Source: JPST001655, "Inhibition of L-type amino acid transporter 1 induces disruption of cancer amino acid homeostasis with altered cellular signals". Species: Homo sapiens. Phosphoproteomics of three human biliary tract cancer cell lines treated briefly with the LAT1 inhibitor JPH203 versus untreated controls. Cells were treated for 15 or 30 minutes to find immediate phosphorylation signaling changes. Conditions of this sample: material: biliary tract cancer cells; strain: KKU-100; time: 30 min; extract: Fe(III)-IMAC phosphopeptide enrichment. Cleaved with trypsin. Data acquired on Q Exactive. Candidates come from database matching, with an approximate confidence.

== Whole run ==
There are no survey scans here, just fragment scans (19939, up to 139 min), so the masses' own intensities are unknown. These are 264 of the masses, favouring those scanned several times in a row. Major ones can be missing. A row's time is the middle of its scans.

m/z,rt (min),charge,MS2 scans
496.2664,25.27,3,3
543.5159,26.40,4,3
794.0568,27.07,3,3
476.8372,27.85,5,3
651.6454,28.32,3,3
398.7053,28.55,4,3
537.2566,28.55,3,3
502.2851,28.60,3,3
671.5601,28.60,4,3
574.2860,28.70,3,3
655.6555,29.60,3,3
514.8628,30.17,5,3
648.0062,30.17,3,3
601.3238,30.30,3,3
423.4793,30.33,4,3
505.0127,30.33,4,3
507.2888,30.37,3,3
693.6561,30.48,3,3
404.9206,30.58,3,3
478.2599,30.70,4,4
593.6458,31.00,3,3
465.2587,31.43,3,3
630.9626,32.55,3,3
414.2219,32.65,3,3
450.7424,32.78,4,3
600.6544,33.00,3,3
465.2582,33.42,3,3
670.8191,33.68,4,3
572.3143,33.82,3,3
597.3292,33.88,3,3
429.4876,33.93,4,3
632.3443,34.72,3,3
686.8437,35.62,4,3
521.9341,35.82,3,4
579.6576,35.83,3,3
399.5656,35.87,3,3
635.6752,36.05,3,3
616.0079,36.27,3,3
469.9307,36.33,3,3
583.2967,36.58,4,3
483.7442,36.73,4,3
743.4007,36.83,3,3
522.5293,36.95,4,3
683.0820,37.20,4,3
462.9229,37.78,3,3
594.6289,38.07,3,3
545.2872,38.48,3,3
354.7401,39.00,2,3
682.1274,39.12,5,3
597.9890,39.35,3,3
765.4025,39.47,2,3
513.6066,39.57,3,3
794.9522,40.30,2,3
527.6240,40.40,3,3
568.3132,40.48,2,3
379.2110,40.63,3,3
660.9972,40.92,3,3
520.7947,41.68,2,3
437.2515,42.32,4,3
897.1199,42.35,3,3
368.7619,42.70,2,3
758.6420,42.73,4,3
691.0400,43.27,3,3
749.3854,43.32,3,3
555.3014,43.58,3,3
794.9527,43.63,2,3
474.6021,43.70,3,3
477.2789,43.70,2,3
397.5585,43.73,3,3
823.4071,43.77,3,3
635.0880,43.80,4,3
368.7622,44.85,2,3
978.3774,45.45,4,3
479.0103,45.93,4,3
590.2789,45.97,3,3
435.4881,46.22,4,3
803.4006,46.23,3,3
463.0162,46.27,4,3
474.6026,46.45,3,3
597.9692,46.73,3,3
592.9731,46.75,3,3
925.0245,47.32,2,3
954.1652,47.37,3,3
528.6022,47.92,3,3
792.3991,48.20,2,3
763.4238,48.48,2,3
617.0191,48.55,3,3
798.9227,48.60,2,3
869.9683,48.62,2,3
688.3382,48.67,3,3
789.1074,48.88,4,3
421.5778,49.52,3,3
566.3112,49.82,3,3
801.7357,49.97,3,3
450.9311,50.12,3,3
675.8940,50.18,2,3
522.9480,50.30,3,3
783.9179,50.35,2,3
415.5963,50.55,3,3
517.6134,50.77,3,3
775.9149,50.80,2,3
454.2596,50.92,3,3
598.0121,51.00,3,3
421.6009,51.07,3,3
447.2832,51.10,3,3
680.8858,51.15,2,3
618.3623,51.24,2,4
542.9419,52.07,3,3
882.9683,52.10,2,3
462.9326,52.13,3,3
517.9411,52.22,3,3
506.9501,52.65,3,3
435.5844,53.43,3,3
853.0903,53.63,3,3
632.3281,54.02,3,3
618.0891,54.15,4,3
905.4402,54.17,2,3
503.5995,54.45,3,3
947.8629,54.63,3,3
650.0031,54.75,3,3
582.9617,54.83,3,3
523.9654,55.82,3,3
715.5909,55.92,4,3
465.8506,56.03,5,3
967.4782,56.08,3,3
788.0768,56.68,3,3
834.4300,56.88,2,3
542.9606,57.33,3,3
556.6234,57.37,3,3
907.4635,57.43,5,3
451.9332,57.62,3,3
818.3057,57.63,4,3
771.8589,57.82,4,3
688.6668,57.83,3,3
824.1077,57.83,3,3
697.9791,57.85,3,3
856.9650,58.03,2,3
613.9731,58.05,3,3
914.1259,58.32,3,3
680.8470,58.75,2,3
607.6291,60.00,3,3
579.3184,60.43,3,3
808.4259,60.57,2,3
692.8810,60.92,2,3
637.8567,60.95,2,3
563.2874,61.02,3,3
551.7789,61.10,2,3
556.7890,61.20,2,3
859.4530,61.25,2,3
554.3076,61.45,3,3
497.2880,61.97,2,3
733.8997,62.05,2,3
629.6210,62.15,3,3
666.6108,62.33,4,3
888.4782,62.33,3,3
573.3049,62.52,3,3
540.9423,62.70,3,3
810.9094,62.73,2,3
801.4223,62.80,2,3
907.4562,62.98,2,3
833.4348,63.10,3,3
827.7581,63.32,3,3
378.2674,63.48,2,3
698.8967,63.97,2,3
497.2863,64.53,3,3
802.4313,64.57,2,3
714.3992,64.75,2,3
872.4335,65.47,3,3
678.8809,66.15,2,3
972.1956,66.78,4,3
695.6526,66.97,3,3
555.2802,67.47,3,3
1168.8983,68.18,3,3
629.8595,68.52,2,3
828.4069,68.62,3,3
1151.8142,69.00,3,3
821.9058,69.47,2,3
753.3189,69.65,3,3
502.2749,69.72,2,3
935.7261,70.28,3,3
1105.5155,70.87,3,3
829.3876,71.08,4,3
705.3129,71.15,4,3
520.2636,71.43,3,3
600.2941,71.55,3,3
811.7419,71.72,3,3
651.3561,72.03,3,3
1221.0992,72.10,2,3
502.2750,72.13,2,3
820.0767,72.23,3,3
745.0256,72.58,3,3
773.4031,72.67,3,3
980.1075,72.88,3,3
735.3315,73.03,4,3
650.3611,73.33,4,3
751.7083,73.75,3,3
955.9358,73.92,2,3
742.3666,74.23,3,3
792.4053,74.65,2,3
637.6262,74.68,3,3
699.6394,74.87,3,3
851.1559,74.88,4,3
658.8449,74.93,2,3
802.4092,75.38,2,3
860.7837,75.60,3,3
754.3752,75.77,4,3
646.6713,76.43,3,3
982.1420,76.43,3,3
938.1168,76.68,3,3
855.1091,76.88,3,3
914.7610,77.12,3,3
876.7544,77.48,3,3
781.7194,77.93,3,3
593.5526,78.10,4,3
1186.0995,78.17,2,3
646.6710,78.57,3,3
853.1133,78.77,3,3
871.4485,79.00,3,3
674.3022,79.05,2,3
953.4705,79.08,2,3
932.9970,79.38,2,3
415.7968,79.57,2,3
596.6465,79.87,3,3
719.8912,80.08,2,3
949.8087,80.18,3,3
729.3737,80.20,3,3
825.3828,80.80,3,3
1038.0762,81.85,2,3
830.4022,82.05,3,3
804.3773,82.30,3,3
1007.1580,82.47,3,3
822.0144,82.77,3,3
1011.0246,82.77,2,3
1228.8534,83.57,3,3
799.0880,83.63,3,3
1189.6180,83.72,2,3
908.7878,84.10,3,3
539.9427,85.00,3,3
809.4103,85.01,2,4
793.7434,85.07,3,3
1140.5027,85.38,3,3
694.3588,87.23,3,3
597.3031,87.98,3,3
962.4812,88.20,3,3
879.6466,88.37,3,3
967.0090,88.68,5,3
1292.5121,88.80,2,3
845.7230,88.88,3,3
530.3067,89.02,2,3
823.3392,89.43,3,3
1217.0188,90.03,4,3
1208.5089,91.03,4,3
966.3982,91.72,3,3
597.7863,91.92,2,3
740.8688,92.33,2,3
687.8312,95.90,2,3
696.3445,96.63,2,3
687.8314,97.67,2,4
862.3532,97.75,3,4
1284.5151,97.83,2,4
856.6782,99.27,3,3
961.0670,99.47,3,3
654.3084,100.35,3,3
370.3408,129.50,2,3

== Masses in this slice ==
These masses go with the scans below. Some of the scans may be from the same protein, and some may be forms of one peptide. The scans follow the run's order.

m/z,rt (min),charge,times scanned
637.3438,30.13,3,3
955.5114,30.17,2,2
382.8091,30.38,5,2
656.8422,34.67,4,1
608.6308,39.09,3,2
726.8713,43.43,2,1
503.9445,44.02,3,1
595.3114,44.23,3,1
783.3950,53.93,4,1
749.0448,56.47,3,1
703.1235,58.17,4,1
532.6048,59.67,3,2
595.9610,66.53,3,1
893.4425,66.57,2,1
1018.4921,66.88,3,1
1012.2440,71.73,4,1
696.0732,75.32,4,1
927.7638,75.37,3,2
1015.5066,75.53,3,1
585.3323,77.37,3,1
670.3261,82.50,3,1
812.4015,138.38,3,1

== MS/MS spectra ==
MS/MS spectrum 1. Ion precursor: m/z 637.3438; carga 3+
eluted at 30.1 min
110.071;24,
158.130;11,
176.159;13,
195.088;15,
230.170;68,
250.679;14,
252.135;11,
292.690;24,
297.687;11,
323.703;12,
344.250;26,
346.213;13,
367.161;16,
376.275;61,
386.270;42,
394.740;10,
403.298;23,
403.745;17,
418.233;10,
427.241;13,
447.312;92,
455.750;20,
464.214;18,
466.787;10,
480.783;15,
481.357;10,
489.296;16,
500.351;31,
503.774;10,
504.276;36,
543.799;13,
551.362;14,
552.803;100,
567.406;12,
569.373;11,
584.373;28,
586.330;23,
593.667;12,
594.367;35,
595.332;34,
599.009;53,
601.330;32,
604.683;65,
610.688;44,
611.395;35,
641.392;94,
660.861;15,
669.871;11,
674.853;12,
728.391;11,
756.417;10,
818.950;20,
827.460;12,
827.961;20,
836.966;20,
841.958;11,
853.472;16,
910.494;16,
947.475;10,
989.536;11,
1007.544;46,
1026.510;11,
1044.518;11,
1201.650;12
Putative IDs:
  [+229.1629]-RRS[+79.9663]PPPGPDGHAK[+229.1629] (99%)
Source protein: tRNA (guanine-N(7)-)-methyltransferase non-catalytic subunit WDR4 (WDR4, P57081)
Peak labels: 552.803 = y9++; 641.392 = y4+; 447.312 = y2+; 230.170 = tag ion; 604.683 = p-H3PO4+++; 376.275 = y1+; 1007.544 = y8+; 386.270 = b1+; 504.276 = y8++; 611.395 = b3-H3PO4+; 601.330 = y10++; 584.373 = y3+; 110.071 = imm. H; 292.690 = y3++; 586.330 = b9-H3PO4++; 455.750 = y7++; 464.214 = internal PPGPD; 853.472 = y6+; 367.161 = internal PGPD; 910.494 = y7+; 195.088 = internal GH; 543.799 = y9-H2O++; 427.241 = y6++; 1201.650 = y10+; 252.135 = internal PPG; 989.536 = y8-H2O+; 756.417 = y5+; 418.233 = y6-H2O++

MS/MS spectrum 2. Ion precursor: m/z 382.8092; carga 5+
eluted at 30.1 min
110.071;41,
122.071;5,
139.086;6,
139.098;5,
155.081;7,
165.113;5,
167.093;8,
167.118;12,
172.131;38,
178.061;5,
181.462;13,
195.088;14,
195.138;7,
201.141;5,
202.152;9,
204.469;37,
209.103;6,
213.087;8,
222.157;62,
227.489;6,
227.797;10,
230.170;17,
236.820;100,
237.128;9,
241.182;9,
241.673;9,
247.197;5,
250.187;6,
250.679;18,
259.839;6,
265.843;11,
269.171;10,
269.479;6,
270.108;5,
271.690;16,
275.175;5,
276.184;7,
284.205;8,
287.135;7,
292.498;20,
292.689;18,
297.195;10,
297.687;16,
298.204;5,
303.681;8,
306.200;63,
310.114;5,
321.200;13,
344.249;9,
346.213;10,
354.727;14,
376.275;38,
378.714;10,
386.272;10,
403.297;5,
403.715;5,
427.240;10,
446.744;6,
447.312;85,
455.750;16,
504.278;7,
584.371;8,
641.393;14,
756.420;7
The same neutral mass as scan 1, in a different charge state and at about the same time. Shared peaks include that scan's y2+, y3+, y3++, y4+, y5+, y6++, y7++ and y8++.
Putative IDs:
  [+229.1629]-RRS[+79.9663]PPPGPDGHAK[+229.1629] (99%)
Source protein: tRNA (guanine-N(7)-)-methyltransferase non-catalytic subunit WDR4 (WDR4, P57081)
Peak labels: 447.312 = y2+; 306.200 = b3-H3PO4++; 110.071 = imm. H; 376.275 = y1+; 292.689 = y3++; 230.170 = tag ion; 271.690 = b2++; 455.750 = y7++; 354.727 = b4-H3PO4++; 195.088 = internal GH; 641.393 = y4+; 181.462 = b2+++; 321.200 = y4++; 427.240 = y6++; 378.714 = y5++; 386.272 = b1+; 237.128 = b3+++; 167.093 = internal GH-CO; 584.371 = y3+; 213.087 = internal PD; 504.278 = y8++; 756.420 = y5+; 155.081 = internal PG; 269.479 = b4+++; 209.103 = internal HA; 446.744 = y7-H2O++; 310.114 = internal DGH; 270.108 = internal GPD; 403.715 = b4++

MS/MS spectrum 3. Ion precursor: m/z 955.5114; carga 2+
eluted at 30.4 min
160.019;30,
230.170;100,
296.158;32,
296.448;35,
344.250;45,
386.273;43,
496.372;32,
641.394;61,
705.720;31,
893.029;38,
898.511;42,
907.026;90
Putative IDs:
  [+229.1629]-RRS[+79.9663]PPPGPDGHAK[+229.1629] (60%)
Source protein: tRNA (guanine-N(7)-)-methyltransferase non-catalytic subunit WDR4 (WDR4, P57081), if the peptide is right
Peak labels: 230.170 = tag ion; 641.394 = y4+; 386.273 = b1+

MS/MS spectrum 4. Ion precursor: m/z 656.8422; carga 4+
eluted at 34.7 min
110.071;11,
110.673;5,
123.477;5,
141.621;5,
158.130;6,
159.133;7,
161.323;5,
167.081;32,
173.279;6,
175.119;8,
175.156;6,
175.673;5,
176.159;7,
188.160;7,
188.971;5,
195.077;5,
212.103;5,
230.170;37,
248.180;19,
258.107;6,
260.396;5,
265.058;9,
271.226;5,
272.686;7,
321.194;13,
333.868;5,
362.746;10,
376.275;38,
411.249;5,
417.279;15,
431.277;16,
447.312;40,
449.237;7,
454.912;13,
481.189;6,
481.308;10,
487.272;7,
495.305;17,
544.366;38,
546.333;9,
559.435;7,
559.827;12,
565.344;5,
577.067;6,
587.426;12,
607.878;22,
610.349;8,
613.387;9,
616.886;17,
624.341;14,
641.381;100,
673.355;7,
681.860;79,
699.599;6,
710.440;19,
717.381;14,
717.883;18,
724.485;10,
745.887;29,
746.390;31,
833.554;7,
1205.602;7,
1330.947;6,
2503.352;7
Putative IDs:
  [+229.1629]-K[+229.1629]HHQEEDAGPTQPS[+79.9663]PAK[+229.1629] (99%)
Source protein: INO80 complex subunit B (INO80B, Q9C086)
Peak labels: 681.860 = b7++; 447.312 = y2+; 544.366 = y3+; 376.275 = y1+; 230.170 = tag ion; 746.390 = b9++ iso1; 745.887 = b9++; 710.440 = y5-H3PO4+; 717.883 = b8++ iso1; 495.305 = b4++; 431.277 = b3++; 717.381 = b8++; 624.341 = b6++; 454.912 = b7+++; 587.426 = b1+; 559.827 = b5++; 110.071 = imm. H; 362.746 = b2++; 724.485 = b2+; 613.387 = y4-H3PO4+; 265.058 = internal PS[+79.9663]; 833.554 = a3+; 559.435 = a1+; 272.686 = y3++; 258.107 = internal QE

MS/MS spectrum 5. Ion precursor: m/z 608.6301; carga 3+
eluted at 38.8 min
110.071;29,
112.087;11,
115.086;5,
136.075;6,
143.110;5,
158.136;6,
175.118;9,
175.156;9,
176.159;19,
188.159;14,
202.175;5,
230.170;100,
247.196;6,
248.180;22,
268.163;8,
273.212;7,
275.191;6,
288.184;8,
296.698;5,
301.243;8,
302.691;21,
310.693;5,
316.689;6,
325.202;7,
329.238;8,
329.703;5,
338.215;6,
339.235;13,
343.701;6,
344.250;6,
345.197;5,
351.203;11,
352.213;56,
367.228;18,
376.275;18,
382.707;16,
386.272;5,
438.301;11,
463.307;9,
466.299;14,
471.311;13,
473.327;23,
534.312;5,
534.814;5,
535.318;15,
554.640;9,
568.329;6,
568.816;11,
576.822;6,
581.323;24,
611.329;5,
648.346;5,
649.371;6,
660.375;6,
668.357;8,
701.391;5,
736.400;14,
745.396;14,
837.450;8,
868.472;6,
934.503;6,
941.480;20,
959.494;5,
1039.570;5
Putative IDs:
  [+229.1629]-VHS[+79.9663]PC[+57.0215]PTSGSEK[+229.1629] (99%)
Source protein: RNA-binding region-containing protein 3 (RNPC3, Q96LT9)
Peak labels: 230.170 = tag ion; 110.071 = imm. H; 376.275 = y1+; 535.318 = b3-H3PO4+; 466.299 = b2+; 736.400 = y5+; 438.301 = a2+; 268.163 = b3-H3PO4++; 329.238 = b1+; 837.450 = y6+; 301.243 = a1+; 316.689 = b4-H3PO4++; 934.503 = y7+; 649.371 = y4+

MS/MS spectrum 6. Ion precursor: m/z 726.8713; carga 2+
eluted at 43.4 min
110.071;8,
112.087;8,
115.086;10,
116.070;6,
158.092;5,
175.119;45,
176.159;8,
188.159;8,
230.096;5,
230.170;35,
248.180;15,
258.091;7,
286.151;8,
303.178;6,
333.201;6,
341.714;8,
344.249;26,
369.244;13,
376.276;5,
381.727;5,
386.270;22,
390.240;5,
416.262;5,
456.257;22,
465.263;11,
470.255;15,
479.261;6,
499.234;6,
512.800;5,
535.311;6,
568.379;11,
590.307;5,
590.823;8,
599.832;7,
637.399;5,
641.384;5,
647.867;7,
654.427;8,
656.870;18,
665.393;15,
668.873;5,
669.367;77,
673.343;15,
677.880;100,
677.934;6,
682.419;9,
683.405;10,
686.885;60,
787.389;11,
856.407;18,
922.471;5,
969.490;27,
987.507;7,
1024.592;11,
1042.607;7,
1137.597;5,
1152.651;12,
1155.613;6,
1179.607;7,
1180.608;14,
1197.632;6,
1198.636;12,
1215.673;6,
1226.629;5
Putative IDs:
  [+229.1629]-RLS[+79.9663]NPC[+57.0215]IQR (99%)
Source protein: Isoform 2 of Pleckstrin homology domain-containing family A member 1 (PLEKHA1, Q9HB21-2)
Peak labels: 677.880 = p-H3PO4++; 175.119 = y1+; 230.170 = tag ion; 969.490 = y8-H3PO4+; 386.270 = b1+; 856.407 = y7-H3PO4+; 470.255 = b6-H3PO4++; 673.343 = y5+; 787.389 = y6+; 568.379 = b3-H3PO4+; 682.419 = b4-H3PO4+; 286.151 = y2-NH3+; 112.087 = imm. R-NH3; 590.823 = b8-H3PO4++; 341.714 = b4-H3PO4++; 303.178 = y2+; 499.234 = internal PC[+57.0215]IQ; 416.262 = y3+; 158.092 = y1-NH3+; 390.240 = b5-H3PO4++

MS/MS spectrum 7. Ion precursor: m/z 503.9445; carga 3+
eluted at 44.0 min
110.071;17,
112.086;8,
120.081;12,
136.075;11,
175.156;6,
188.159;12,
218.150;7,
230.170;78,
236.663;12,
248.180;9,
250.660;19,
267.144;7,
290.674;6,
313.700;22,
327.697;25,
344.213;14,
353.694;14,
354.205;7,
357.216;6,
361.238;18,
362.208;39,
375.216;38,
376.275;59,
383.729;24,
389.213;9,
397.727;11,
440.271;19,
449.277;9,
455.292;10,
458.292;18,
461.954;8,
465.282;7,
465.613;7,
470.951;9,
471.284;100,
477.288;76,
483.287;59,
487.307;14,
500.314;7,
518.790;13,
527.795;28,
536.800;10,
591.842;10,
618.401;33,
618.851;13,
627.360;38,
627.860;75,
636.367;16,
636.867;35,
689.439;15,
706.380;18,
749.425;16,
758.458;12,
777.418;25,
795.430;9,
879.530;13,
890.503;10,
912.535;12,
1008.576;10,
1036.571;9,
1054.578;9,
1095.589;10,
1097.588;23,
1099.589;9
Putative IDs:
  [+229.1629]-NRPGS[+79.9663]ALEK[+229.1629] (99%)
Source protein: Cytochrome b-c1 complex subunit 1, mitochondrial (UQCRC1, P31930)
Peak labels: 471.284 = p-H3PO4+++; 230.170 = tag ion; 376.275 = y1+; 483.287 = b2-NH3+; 362.208 = b5-H3PO4++; 618.401 = y3+; 327.697 = b4++; 250.660 = b2++; 689.439 = y4+; 344.213 = b1+; 487.307 = y2-H2O+; 518.790 = b8-H3PO4++; 912.535 = y7-H3PO4+; 758.458 = y5-H3PO4+; 397.727 = b6-H3PO4++; 1036.571 = b8-H3PO4+; 112.086 = imm. R-NH3; 500.314 = b2+; 290.674 = b3-NH3++

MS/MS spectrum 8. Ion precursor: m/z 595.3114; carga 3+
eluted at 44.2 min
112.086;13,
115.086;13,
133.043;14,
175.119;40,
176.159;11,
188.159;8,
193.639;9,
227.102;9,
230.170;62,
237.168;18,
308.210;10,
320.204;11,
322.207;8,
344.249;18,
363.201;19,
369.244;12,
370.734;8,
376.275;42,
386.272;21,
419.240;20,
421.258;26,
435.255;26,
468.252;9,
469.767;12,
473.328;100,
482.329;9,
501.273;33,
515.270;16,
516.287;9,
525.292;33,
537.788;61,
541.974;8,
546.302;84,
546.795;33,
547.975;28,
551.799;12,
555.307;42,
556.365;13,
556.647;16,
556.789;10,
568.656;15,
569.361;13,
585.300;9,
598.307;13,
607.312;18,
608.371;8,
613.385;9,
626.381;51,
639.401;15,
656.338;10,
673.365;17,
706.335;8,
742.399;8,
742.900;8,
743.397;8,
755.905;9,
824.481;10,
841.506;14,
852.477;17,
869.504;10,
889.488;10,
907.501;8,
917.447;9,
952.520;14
Putative IDs:
  [+229.1629]-RISGPEC[+57.0215]TT[+79.9663]PK[+229.1629] (85%)
  [+229.1629]-RISGPEC[+57.0215]T[+79.9663]TPK[+229.1629] (15%)
The fragments leave the site open.
Source protein: Transcription initiation factor TFIID subunit 3 (TAF3, Q5VWG9)
Peak labels (first sequence): 473.328 = y2+; 230.170 = tag ion; 626.381 = b4-NH3+; 376.275 = y1+; 435.255 = b6++; 386.272 = b1+; 237.168 = y2++; 607.312 = b9-H3PO4++; 852.477 = b6-NH3+; 515.270 = b7++; 133.043 = imm. C(cam); 841.506 = a6+; 112.086 = imm. R-NH3; 569.361 = b3-NH3+; 556.365 = y3-H3PO4+; 869.504 = b6+; 556.789 = b8-H2O++; 193.639 = b1++; 482.329 = b2-NH3+; 322.207 = b4++; 370.734 = b5++

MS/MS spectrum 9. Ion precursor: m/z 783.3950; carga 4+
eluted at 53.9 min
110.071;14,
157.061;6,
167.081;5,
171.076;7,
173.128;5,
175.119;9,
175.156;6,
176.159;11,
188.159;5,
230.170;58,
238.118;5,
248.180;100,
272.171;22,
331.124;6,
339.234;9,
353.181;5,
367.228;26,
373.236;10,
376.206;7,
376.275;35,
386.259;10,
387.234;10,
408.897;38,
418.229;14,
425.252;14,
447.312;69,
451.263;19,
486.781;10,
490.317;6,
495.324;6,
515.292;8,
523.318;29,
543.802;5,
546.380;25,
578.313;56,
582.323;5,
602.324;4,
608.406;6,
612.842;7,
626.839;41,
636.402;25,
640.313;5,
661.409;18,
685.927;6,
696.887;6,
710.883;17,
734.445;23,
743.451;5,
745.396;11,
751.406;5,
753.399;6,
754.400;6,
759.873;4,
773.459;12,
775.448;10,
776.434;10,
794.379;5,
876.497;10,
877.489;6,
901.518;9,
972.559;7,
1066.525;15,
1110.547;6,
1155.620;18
Putative IDs:
  [+229.1629]-GVHIHQAGGS[+79.9663]PPASSTSSSSLTNDVAK[+229.1629] (99%)
Source protein: Regulatory-associated protein of mTOR (RPTOR, Q8N122)
Peak labels: 447.312 = y2+; 230.170 = tag ion; 578.313 = b10-H3PO4++; 626.839 = b11-H3PO4++; 376.275 = y1+; 523.318 = b3+; 636.402 = b4+; 546.380 = y3+; 451.263 = b6++; 661.409 = y4+; 1155.620 = b10-H3PO4+; 710.883 = b13-H3PO4++; 1066.525 = y21-H3PO4++; 110.071 = imm. H; 773.459 = b5+; 387.234 = b5++; 386.259 = b2+; 876.497 = y6+; 775.448 = y5+; 486.781 = b7++; 901.518 = b6+; 515.292 = b8++; 972.559 = b7+; 331.124 = internal TND; 754.400 = b14-H3PO4++; 495.324 = a3+; 608.406 = a4+; 582.323 = y9++; 353.181 = internal PPAS; 543.802 = b9++; 794.379 = b14-H2O++; 759.873 = b13++

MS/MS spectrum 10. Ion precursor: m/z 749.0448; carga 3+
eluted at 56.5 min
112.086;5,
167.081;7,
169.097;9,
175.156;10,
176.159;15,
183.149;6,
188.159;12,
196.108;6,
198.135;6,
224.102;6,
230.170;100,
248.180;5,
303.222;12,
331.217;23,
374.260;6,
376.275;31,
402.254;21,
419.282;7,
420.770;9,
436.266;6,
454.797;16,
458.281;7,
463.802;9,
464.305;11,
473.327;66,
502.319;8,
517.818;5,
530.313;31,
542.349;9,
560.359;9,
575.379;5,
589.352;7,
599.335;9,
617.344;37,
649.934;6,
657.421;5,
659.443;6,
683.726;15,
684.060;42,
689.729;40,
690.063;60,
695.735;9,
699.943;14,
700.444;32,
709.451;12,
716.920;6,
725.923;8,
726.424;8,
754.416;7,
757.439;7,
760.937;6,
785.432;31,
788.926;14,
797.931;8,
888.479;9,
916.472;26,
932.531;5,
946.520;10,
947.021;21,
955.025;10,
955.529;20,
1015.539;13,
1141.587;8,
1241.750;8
Putative IDs:
  [+229.1629]-TAQSPAMVGS[+79.9663]PIRS[+79.9663]PK[+229.1629] (99%)
Source protein: Transcription initiation factor TFIID subunit 3 (TAF3, Q5VWG9)
Peak labels: 230.170 = tag ion; 473.327 = y2+; 617.344 = b4+; 530.313 = b3+; 376.275 = y1+; 785.432 = b6+; 916.472 = b7+; 331.217 = b1+; 402.254 = b2+; 454.797 = y6-H3PO4++; 1015.539 = b8+; 303.222 = a1+; 599.335 = b4-H2O+; 542.349 = y3-H3PO4+; 888.479 = a7+; 1141.587 = b10-H3PO4+; 502.319 = a3+; 589.352 = a4+; 757.439 = a6+; 754.416 = b13-H3PO4++; 374.260 = a2+; 112.086 = imm. R-NH3

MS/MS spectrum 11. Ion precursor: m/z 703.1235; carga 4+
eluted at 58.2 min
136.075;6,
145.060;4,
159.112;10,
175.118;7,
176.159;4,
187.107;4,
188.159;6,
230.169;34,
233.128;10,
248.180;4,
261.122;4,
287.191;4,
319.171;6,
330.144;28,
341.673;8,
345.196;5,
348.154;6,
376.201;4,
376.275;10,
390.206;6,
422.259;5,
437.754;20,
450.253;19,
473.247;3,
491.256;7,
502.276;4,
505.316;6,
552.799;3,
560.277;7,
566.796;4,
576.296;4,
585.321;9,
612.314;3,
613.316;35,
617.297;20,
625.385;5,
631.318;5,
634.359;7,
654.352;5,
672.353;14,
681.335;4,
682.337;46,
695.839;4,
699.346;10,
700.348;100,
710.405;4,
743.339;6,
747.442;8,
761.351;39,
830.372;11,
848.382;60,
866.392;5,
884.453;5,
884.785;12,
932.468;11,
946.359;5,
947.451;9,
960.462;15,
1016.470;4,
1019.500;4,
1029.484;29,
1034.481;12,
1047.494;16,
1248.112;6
Putative IDs:
  [+229.1629]-DK[+229.1629]GDEEEEGEEK[+229.1629]LEEK[+229.1629] (90%)
Source protein: Calnexin (CANX, P27824)
Peak labels: 230.169 = tag ion; 437.754 = b4++; 376.275 = y1+; 747.442 = y4+; 634.359 = y3+; 505.316 = y2+; 631.318 = b7++; 345.196 = b1+; 566.796 = b6++; 502.276 = b5++; 695.839 = b8++; 710.405 = y8++

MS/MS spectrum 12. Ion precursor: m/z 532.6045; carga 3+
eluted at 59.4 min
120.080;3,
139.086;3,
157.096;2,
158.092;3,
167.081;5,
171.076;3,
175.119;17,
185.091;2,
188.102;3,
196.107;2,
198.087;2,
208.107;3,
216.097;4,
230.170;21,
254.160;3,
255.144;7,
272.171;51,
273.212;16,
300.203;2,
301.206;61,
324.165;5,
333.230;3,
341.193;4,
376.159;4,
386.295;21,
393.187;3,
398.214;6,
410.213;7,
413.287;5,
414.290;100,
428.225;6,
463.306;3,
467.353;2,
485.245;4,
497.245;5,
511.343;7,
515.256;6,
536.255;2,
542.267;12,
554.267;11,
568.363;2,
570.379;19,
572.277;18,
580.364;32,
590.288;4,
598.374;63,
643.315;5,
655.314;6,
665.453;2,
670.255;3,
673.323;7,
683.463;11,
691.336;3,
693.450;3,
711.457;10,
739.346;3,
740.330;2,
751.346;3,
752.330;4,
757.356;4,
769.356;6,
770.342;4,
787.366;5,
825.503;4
Putative IDs:
  [+229.1629]-ALPSLNTGSSS[+79.9663]PR (98%)
Source protein: TRAF-type zinc finger domain-containing protein 1 (TRAFD1, O14545)
Peak labels: 414.290 = b2+; 598.374 = b4+; 301.206 = b1+; 272.171 = y2+; 580.364 = b4-H2O+; 230.170 = tag ion; 386.295 = a2+; 570.379 = a4+; 572.277 = y6-H3PO4+; 175.119 = y1+; 273.212 = a1+; 683.463 = a5+; 711.457 = b5+; 511.343 = b3+; 673.323 = y7-H3PO4+; 255.144 = y2-NH3+; 515.256 = y5-H3PO4+; 428.225 = y4-H3PO4+; 167.081 = internal PS-H2O; 787.366 = y8-H3PO4+; 216.097 = internal NT; 341.193 = y3-H3PO4+; 825.503 = b6+; 158.092 = y1-NH3+; 693.450 = b5-H2O+; 670.255 = y6+; 254.160 = y2-H2O+; 188.102 = internal NT-CO; 157.096 = internal PS-CO; 198.087 = internal NT-H2O; 185.091 = internal PS

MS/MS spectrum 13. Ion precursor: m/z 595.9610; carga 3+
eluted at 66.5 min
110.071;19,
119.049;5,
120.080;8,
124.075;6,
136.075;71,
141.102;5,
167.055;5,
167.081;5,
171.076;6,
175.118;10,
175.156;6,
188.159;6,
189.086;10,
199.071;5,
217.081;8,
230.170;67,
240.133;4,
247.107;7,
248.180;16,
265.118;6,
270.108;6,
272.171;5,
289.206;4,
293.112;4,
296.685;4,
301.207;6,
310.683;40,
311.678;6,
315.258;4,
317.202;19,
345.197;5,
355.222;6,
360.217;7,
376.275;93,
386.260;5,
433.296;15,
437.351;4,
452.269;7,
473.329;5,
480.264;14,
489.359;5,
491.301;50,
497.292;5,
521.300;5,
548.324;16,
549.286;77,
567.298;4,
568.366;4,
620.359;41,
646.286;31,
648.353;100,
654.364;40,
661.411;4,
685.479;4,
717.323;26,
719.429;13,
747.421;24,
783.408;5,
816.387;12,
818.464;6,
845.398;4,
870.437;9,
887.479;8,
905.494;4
Putative IDs:
  [+229.1629]-SYS[+79.9663]VVASEYDK[+229.1629] (99%)
Source protein: E3 ubiquitin-protein ligase MYCBP2 (MYCBP2, O75592)
Peak labels: 648.353 = b4-H3PO4+; 376.275 = y1+; 549.286 = b3-H3PO4+; 136.075 = imm. Y; 230.170 = tag ion; 491.301 = y2+; 654.364 = y3+; 747.421 = b5-H3PO4+; 317.202 = b1+; 480.264 = b2+; 189.086 = internal SE-CO; 870.437 = y5+; 217.081 = internal SE; 452.269 = a2+; 818.464 = b6-H3PO4+; 265.118 = internal EY-CO; 199.071 = internal SE-H2O; 783.408 = y4+; 845.398 = b5+; 905.494 = b7-H3PO4+; 289.206 = a1+; 293.112 = internal EY

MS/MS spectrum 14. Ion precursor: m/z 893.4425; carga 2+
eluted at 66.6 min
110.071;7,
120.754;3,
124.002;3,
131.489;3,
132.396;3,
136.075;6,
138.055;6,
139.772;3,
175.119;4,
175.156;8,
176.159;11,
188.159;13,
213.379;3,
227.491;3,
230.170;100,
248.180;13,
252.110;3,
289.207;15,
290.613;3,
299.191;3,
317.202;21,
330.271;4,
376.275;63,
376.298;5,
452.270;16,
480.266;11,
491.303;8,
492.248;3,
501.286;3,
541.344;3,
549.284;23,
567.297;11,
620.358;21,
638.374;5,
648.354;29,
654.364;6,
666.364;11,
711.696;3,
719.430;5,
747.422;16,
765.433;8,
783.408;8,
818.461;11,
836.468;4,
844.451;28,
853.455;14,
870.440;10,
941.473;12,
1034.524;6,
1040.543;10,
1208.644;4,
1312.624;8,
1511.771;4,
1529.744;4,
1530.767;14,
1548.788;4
The same neutral mass as scan 13, in a different charge state and at about the same time. Shared peaks include scan 13's b1+, b2+, y1+, y2+, y3+, y4+ and y5+.
Putative IDs:
  [+229.1629]-SYS[+79.9663]VVASEYDK[+229.1629] (98%)
Source protein: E3 ubiquitin-protein ligase MYCBP2 (MYCBP2, O75592)
Peak labels: 230.170 = tag ion; 376.275 = y1+; 648.354 = b4-H3PO4+; 844.451 = p-H3PO4++; 549.284 = b3-H3PO4+; 317.202 = b1+; 747.422 = b5-H3PO4+; 452.270 = a2+; 289.207 = a1+; 941.473 = y6+; 818.461 = b6-H3PO4+; 480.266 = b2+; 1040.543 = y7+; 870.440 = y5+; 491.303 = y2+; 1312.624 = b10-H3PO4+; 783.408 = y4+; 136.075 = imm. Y; 654.364 = y3+; 1034.524 = b8-H3PO4+; 1208.644 = y9-H3PO4+

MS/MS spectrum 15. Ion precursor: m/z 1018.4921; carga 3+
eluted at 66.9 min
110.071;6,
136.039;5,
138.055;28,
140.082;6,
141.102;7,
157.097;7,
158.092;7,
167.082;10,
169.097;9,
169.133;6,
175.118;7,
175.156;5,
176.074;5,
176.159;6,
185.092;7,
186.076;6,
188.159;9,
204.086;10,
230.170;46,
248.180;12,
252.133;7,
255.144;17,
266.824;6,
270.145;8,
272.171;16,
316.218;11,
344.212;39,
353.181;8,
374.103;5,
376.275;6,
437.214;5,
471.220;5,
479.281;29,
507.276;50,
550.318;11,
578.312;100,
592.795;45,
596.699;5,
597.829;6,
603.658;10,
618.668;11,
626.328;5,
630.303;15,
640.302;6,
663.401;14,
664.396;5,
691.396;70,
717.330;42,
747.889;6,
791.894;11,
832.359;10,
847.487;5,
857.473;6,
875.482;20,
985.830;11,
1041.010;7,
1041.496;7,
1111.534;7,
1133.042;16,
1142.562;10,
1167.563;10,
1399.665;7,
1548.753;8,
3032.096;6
Putative IDs:
  [+229.1629]-NYALPSPATTEGGSLT[+79.9663]PVRDSPC[+57.0215]TPR (45%)
  [+229.1629]-NYALPSPAT[+79.9663]TEGGSLTPVRDSPC[+57.0215]TPR (15%)
  [+229.1629]-NYALPSPATTEGGS[+79.9663]LTPVRDSPC[+57.0215]TPR (15%)
  [+229.1629]-NYALPSPATT[+79.9663]EGGSLTPVRDSPC[+57.0215]TPR (10%)
The fragments leave the site open.
Source protein: Regulatory-associated protein of mTOR (RPTOR, Q8N122)
Peak labels (first sequence): 578.312 = b3+; 691.396 = b4+; 507.276 = b2+; 230.170 = tag ion; 592.795 = y10++; 717.330 = y6+; 344.212 = b1+; 479.281 = a2+; 875.482 = b6+; 255.144 = y2-NH3+; 272.171 = y2+; 1133.042 = y22-H3PO4++; 630.303 = y5+; 663.401 = a4+; 550.318 = a3+; 316.218 = a1+; 985.830 = p-H3PO4+++; 1167.563 = y10-NH3+; 167.082 = internal PS-H2O; 832.359 = y7+; 169.097 = internal PA; 353.181 = internal PSPA; 270.145 = internal PAT; 252.133 = internal PAT-H2O; 175.118 = y1+; 185.092 = internal PS; 157.097 = internal PS-CO; 141.102 = internal PA-CO; 158.092 = y1-NH3+; 1041.010 = y20-H3PO4++; 857.473 = b6-H2O+; 847.487 = a6+

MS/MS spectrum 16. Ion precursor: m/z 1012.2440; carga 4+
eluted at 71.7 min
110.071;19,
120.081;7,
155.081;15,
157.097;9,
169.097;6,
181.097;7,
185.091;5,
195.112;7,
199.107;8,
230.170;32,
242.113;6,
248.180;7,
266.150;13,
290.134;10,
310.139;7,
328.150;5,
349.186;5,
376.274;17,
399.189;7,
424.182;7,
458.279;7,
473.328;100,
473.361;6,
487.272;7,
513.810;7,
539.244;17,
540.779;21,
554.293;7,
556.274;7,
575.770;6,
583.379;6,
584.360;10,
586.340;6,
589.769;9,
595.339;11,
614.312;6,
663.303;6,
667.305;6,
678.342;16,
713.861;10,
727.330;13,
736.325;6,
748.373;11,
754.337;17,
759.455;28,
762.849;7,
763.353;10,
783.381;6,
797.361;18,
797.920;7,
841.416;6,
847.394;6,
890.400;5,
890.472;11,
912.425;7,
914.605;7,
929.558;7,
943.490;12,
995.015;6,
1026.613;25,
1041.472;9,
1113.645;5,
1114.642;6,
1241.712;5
Putative IDs:
  [+229.1629]-TSS[+79.9663]VVEEHFQASVSPTEAAPPATGDQSPGLGTQPK[+229.1629] (35%)
  [+229.1629]-TS[+79.9663]SVVEEHFQASVSPTEAAPPATGDQSPGLGTQPK[+229.1629] (30%)
  [+229.1629]-T[+79.9663]SSVVEEHFQASVSPTEAAPPATGDQSPGLGTQPK[+229.1629] (20%)
The fragments leave the site open.
Source protein: Zinc finger ZZ-type and EF-hand domain-containing protein 1 (ZZEF1, O43149)
Peak labels (first sequence): 473.328 = y2+; 230.170 = tag ion; 759.455 = y5+; 1026.613 = y8+; 540.779 = b8-H3PO4++; 110.071 = imm. H; 797.361 = b12-H2O++; 376.274 = y1+; 754.337 = b11-NH3++; 539.244 = internal PPATGD; 678.342 = b10-H3PO4++; 155.081 = internal PG; 266.150 = internal APP; 727.330 = b10++; 943.490 = b7-H3PO4+; 890.472 = y16++; 763.353 = b11++ iso1; 584.360 = y3-NH3+; 713.861 = b11-H3PO4++; 1041.472 = b7+; 589.769 = b8++; 157.097 = internal SP-CO; 199.107 = internal PT; 487.272 = b3-H3PO4+; 554.293 = internal PGLGTQ; 120.081 = imm. F; 310.139 = internal PTE-H2O; 513.810 = y8++; 195.112 = internal PP; 912.425 = b6+; 929.558 = y7+; 762.849 = b11++; 181.097 = internal PT-H2O; 399.189 = internal PTEA; 169.097 = internal AP; 586.340 = b4-H3PO4+; 783.381 = b5+; 242.113 = internal SPG; 583.379 = y3-H2O+; 1114.642 = y9+ iso1; 614.312 = b9-H3PO4++; 663.303 = b9++; 847.394 = b13-NH3++; 185.091 = internal SP; 328.150 = internal PTE; 1113.645 = y9+; 890.400 = b14-H2O++; 1241.712 = y10+

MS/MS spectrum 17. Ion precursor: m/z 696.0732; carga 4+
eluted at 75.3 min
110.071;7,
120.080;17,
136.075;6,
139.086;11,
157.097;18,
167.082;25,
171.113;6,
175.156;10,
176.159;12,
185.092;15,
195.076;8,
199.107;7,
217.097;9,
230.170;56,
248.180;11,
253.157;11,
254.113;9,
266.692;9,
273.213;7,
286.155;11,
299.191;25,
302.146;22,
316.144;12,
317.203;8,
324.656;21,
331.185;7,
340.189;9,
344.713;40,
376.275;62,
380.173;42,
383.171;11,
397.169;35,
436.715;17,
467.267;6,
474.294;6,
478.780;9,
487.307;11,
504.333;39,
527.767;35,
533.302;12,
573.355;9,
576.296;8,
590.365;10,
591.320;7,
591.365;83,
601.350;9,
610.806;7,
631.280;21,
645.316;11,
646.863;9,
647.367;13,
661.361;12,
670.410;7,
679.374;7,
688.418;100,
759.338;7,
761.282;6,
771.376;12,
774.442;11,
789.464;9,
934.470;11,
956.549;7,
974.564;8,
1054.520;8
Putative IDs:
  [+229.1629]-S[+79.9663]PHQLLS[+79.9663]PSSFS[+79.9663]PSATPSQK[+229.1629] (55%)
  [+229.1629]-S[+79.9663]PHQLLS[+79.9663]PSS[+79.9663]FSPSATPSQK[+229.1629] (15%)
  [+229.1629]-S[+79.9663]PHQLLS[+79.9663]PS[+79.9663]SFSPSATPSQK[+229.1629] (15%)
  [+229.1629]-S[+79.9663]PHQLLS[+79.9663]PSSFSPS[+79.9663]ATPSQK[+229.1629] (10%)
The fragments leave the site open.
Source protein: DNA polymerase alpha subunit B (POLA2, Q14181)
Peak labels (first sequence): 688.418 = y4+; 591.365 = y3+; 376.275 = y1+; 230.170 = tag ion; 380.173 = b4++; 344.713 = y4++; 504.333 = y2+; 397.169 = b1+; 527.767 = b7-H3PO4++; 167.082 = internal PS-H2O; 631.280 = b3+; 157.097 = internal PS-CO; 120.080 = imm. F; 436.715 = b5++; 185.092 = internal PS; 661.361 = b4-H3PO4+; 533.302 = b3-H3PO4+; 316.144 = b3++; 774.442 = b5-H3PO4+; 487.307 = y2-NH3+; 789.464 = y5+; 573.355 = y3-H2O+; 1054.520 = b7-H3PO4+; 576.296 = b8-H3PO4++; 759.338 = b4+; 331.185 = b4-H3PO4++; 670.410 = y4-H2O+; 110.071 = imm. H; 199.107 = internal TP; 171.113 = internal TP-CO

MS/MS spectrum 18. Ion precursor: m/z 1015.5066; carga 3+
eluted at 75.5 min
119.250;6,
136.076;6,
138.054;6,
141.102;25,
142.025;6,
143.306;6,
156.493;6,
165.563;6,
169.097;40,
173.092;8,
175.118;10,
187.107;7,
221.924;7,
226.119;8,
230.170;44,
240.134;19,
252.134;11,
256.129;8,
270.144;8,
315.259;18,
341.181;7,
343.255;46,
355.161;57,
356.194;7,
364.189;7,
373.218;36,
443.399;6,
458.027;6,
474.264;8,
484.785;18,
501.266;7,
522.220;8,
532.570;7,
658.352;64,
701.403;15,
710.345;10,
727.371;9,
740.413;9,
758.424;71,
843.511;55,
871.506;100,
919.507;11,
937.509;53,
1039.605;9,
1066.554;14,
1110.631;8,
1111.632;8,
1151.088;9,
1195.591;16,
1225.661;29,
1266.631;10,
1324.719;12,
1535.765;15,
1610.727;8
Putative IDs:
  [+229.1629]-LPSSSGLPAADVSPATAEEPLS[+79.9663]PSTPTR (99%)
Source protein: Zinc finger ZZ-type and EF-hand domain-containing protein 1 (ZZEF1, O43149)
Peak labels: 871.506 = b7+; 758.424 = b6+; 658.352 = y6+; 355.161 = internal PAAD; 843.511 = a7+; 937.509 = y9-H3PO4+; 343.255 = b1+; 230.170 = tag ion; 169.097 = internal PA; 373.218 = y3+; 1225.661 = b11+; 141.102 = internal PA-CO; 240.134 = internal PAA; 315.259 = a1+; 1195.591 = y11-H3PO4+; 1535.765 = y15-H3PO4+; 701.403 = b5+; 1066.554 = y10-H3PO4+; 1324.719 = b12+; 252.134 = internal PAT-H2O; 1266.631 = y12-H3PO4+; 175.118 = y1+; 740.413 = b6-H2O+; 727.371 = y7-H3PO4+; 1039.605 = b9+; 1111.632 = b10+ iso1; 256.129 = internal SPA; 173.092 = internal AT; 474.264 = y4+; 270.144 = internal PAT; 1110.631 = b10+; 341.181 = internal PATA; 187.107 = internal VS; 364.189 = y7-H3PO4++; 356.194 = y3-NH3+

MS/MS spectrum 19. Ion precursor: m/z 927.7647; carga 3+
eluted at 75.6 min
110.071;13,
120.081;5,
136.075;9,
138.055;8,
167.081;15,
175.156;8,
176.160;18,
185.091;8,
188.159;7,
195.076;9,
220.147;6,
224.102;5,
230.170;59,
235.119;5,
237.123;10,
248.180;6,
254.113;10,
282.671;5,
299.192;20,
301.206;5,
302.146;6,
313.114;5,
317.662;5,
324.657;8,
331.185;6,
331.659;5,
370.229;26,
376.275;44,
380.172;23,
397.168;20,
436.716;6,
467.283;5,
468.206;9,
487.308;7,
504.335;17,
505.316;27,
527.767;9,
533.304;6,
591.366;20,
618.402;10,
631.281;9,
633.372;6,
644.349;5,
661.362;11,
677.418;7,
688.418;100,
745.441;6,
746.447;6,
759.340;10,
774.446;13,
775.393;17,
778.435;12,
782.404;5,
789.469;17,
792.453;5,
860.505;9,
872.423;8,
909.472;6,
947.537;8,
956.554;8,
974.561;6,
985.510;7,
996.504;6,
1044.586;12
Putative IDs:
  [+229.1629]-S[+79.9663]PHQLLS[+79.9663]PSSFS[+79.9663]PSATPSQK[+229.1629] (50%)
  [+229.1629]-S[+79.9663]PHQLLS[+79.9663]PSS[+79.9663]FSPSATPSQK[+229.1629] (10%)
  [+229.1629]-S[+79.9663]PHQLLS[+79.9663]PS[+79.9663]SFSPSATPSQK[+229.1629] (10%)
  [+229.1629]-S[+79.9663]PHQLLSPS[+79.9663]SFS[+79.9663]PSATPSQK[+229.1629] (10%)
The fragments leave the site open.
Source protein: DNA polymerase alpha subunit B (POLA2, Q14181)
Peak labels (first sequence): 688.418 = y4+; 230.170 = tag ion; 376.275 = y1+; 380.172 = b4++; 397.168 = b1+; 591.366 = y3+; 789.469 = y5+; 504.335 = y2+; 167.081 = internal PS-H2O; 774.446 = b5-H3PO4+; 110.071 = imm. H; 1044.586 = y8+; 661.362 = b4-H3PO4+; 759.340 = b4+; 527.767 = b7-H3PO4++; 860.505 = y6+; 631.281 = b3+; 185.091 = internal PS; 947.537 = y7+; 872.423 = b5+; 985.510 = b6+; 487.308 = y2-NH3+; 533.304 = b3-H3PO4+; 331.185 = b4-H3PO4++; 436.716 = b5++; 235.119 = internal PH; 120.081 = imm. F

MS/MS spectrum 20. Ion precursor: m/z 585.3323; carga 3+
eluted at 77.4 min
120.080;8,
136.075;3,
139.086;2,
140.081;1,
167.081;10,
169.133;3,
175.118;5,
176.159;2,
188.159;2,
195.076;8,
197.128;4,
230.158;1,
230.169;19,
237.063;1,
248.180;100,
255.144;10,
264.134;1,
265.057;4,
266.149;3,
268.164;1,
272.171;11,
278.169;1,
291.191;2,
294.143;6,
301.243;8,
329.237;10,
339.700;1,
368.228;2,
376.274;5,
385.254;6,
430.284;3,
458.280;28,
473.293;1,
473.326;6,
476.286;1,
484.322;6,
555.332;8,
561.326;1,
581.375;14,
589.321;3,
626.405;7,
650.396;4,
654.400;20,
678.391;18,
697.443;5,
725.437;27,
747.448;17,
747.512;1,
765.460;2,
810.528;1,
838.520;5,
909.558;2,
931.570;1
Putative IDs:
  [+229.1629]-VEPVALAPS[+79.9663]PVIPR (99%)
Source protein: Transcription initiation factor TFIID subunit 3 (TAF3, Q5VWG9)
Peak labels: 458.280 = b2+; 725.437 = b5+; 654.400 = b4+; 230.169 = tag ion; 747.448 = y7-H3PO4+; 581.375 = y5+; 272.171 = y2+; 329.237 = b1+; 255.144 = y2-NH3+; 301.243 = a1+; 555.332 = b3+; 626.405 = a4+; 385.254 = y3+; 484.322 = y4+; 697.443 = a5+; 838.520 = b6+; 175.118 = y1+; 650.396 = y6-H3PO4+; 265.057 = internal PS[+79.9663]; 197.128 = internal PV; 430.284 = a2+; 169.133 = internal PV-CO; 291.191 = y5++; 368.228 = y3-NH3+; 909.558 = b7+; 268.164 = internal PVA; 810.528 = a6+; 237.063 = internal PS[+79.9663]-CO; 931.570 = y9-H3PO4+

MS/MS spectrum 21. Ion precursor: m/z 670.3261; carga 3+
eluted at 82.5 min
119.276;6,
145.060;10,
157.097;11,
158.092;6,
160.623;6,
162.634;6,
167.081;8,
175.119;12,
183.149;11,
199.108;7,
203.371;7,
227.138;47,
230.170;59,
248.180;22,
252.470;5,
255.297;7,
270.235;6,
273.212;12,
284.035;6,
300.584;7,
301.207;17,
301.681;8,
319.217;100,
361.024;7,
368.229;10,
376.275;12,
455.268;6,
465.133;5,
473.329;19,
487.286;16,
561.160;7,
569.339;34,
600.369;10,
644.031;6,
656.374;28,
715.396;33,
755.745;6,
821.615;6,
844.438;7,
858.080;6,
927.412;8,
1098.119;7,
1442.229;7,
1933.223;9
Putative IDs:
  [+229.1629]-AWLDEDS[+79.9663]NLSPSPLR (95%)
Source protein: INO80 complex subunit B (INO80B, Q9C086)
Peak labels: 230.170 = tag ion; 569.339 = y5+; 715.396 = b4+; 656.374 = y6+; 301.207 = b1+; 487.286 = b2+; 175.119 = y1+; 273.212 = a1+; 368.229 = y3-NH3+; 600.369 = b3+; 844.438 = b5+; 158.092 = y1-NH3+

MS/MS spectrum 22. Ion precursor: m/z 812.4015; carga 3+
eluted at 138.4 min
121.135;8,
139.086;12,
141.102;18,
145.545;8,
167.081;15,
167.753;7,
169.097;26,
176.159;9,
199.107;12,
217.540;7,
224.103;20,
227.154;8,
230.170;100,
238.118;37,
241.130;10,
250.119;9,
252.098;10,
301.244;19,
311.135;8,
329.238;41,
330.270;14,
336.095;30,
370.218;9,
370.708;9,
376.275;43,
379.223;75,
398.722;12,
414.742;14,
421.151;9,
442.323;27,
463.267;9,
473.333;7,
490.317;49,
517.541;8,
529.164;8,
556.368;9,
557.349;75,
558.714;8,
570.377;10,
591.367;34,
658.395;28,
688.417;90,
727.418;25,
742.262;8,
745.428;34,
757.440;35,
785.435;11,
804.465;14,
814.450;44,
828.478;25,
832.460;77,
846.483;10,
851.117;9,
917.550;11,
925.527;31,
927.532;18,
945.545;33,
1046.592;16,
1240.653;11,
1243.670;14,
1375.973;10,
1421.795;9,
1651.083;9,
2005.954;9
Putative IDs:
  [+229.1629]-VLDTSSLTQS[+79.9663]APAS[+79.9663]PTNK[+229.1629] (95%)
Source protein: Regulatory-associated protein of mTOR (RPTOR, Q8N122)
Peak labels: 230.170 = tag ion; 688.417 = y4+; 832.460 = b6+; 379.223 = y5-H3PO4++; 557.349 = b3+; 490.317 = y2+; 814.450 = b6-H2O+; 376.275 = y1+; 329.238 = b1+; 757.440 = y5-H3PO4+; 745.428 = b5+; 591.367 = y3+; 945.545 = b7+; 925.527 = y7-H3PO4+; 336.095 = internal S[+79.9663]AP; 658.395 = b4+; 442.323 = b2+; 169.097 = internal AP; 828.478 = y6-H3PO4+; 727.418 = b5-H2O+; 301.244 = a1+; 927.532 = b7-H2O+; 141.102 = internal AP-CO; 1046.592 = b8+; 804.465 = a6+; 414.742 = y6-H3PO4++; 1243.670 = b10-H3PO4+; 199.107 = internal PT; 917.550 = a7+; 463.267 = y7-H3PO4++

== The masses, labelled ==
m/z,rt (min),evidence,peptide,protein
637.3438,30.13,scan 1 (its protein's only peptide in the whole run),[+229.1629]-RRS[+79.9663]PPPGPDGHAK[+229.1629],WDR4 (rests on one peptide)
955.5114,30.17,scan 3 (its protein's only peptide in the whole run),[+229.1629]-RRS[+79.9663]PPPGPDGHAK[+229.1629] (uncertain),"WDR4, if the peptide is right (rests on one peptide)"
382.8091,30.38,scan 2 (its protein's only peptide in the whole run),[+229.1629]-RRS[+79.9663]PPPGPDGHAK[+229.1629],WDR4 (rests on one peptide)
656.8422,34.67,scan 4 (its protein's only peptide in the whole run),[+229.1629]-K[+229.1629]HHQEEDAGPTQPS[+79.9663]PAK[+229.1629],INO80B (rests on one peptide)
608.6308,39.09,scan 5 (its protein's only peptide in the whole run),[+229.1629]-VHS[+79.9663]PC[+57.0215]PTSGSEK[+229.1629],RNPC3 (rests on one peptide)
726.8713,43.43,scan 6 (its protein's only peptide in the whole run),[+229.1629]-RLS[+79.9663]NPC[+57.0215]IQR,PLEKHA1 (rests on one peptide)
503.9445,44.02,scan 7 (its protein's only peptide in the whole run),[+229.1629]-NRPGS[+79.9663]ALEK[+229.1629],UQCRC1 (rests on one peptide)
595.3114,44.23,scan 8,[+229.1629]-RISGPEC[+57.0215]TT[+79.9663]PK[+229.1629] (site uncertain),TAF3
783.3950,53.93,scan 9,[+229.1629]-GVHIHQAGGS[+79.9663]PPASSTSSSSLTNDVAK[+229.1629],RPTOR
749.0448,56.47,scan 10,[+229.1629]-TAQSPAMVGS[+79.9663]PIRS[+79.9663]PK[+229.1629],TAF3
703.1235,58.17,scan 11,[+229.1629]-DK[+229.1629]GDEEEEGEEK[+229.1629]LEEK[+229.1629],CANX
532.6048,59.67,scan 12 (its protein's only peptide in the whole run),[+229.1629]-ALPSLNTGSSS[+79.9663]PR,TRAFD1 (rests on one peptide)
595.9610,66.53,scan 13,[+229.1629]-SYS[+79.9663]VVASEYDK[+229.1629],MYCBP2
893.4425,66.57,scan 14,[+229.1629]-SYS[+79.9663]VVASEYDK[+229.1629],MYCBP2
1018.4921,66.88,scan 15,[+229.1629]-NYALPSPATTEGGSLT[+79.9663]PVRDSPC[+57.0215]TPR (site uncertain),RPTOR
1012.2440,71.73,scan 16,[+229.1629]-TSS[+79.9663]VVEEHFQASVSPTEAAPPATGDQSPGLGTQPK[+229.1629] (site uncertain),ZZEF1
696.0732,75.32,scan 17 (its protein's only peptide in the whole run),[+229.1629]-S[+79.9663]PHQLLS[+79.9663]PSSFS[+79.9663]PSATPSQK[+229.1629] (site uncertain),POLA2 (rests on one peptide)
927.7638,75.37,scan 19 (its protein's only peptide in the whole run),[+229.1629]-S[+79.9663]PHQLLS[+79.9663]PSSFS[+79.9663]PSATPSQK[+229.1629] (site uncertain),POLA2 (rests on one peptide)
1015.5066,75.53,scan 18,[+229.1629]-LPSSSGLPAADVSPATAEEPLS[+79.9663]PSTPTR,ZZEF1
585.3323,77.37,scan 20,[+229.1629]-VEPVALAPS[+79.9663]PVIPR,TAF3
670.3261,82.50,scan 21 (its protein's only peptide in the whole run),[+229.1629]-AWLDEDS[+79.9663]NLSPSPLR,INO80B (rests on one peptide)
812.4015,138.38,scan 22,[+229.1629]-VLDTSSLTQS[+79.9663]APAS[+79.9663]PTNK[+229.1629],RPTOR

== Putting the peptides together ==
- Scans 4 and 21: 2 peptides of INO80 complex subunit B (INO80B, Q9C086). These scans cover residues 50-66 and 121-135 of its 356 residues.
- Scans 8, 10 and 20: 3 peptides of Transcription initiation factor TFIID subunit 3 (TAF3, Q5VWG9). These scans cover residues 288-303, 425-435 and 747-760 of its 929 residues.
- Scans 9, 15 and 22: 3 peptides of Regulatory-associated protein of mTOR (RPTOR, Q8N122). These scans cover residues 691-716 and 850-894 of its 1335 residues.
- Scans 16 and 18: 2 peptides of Zinc finger ZZ-type and EF-hand domain-containing protein 1 (ZZEF1, O43149). These scans cover residues 1462-1524 of its 2961 residues.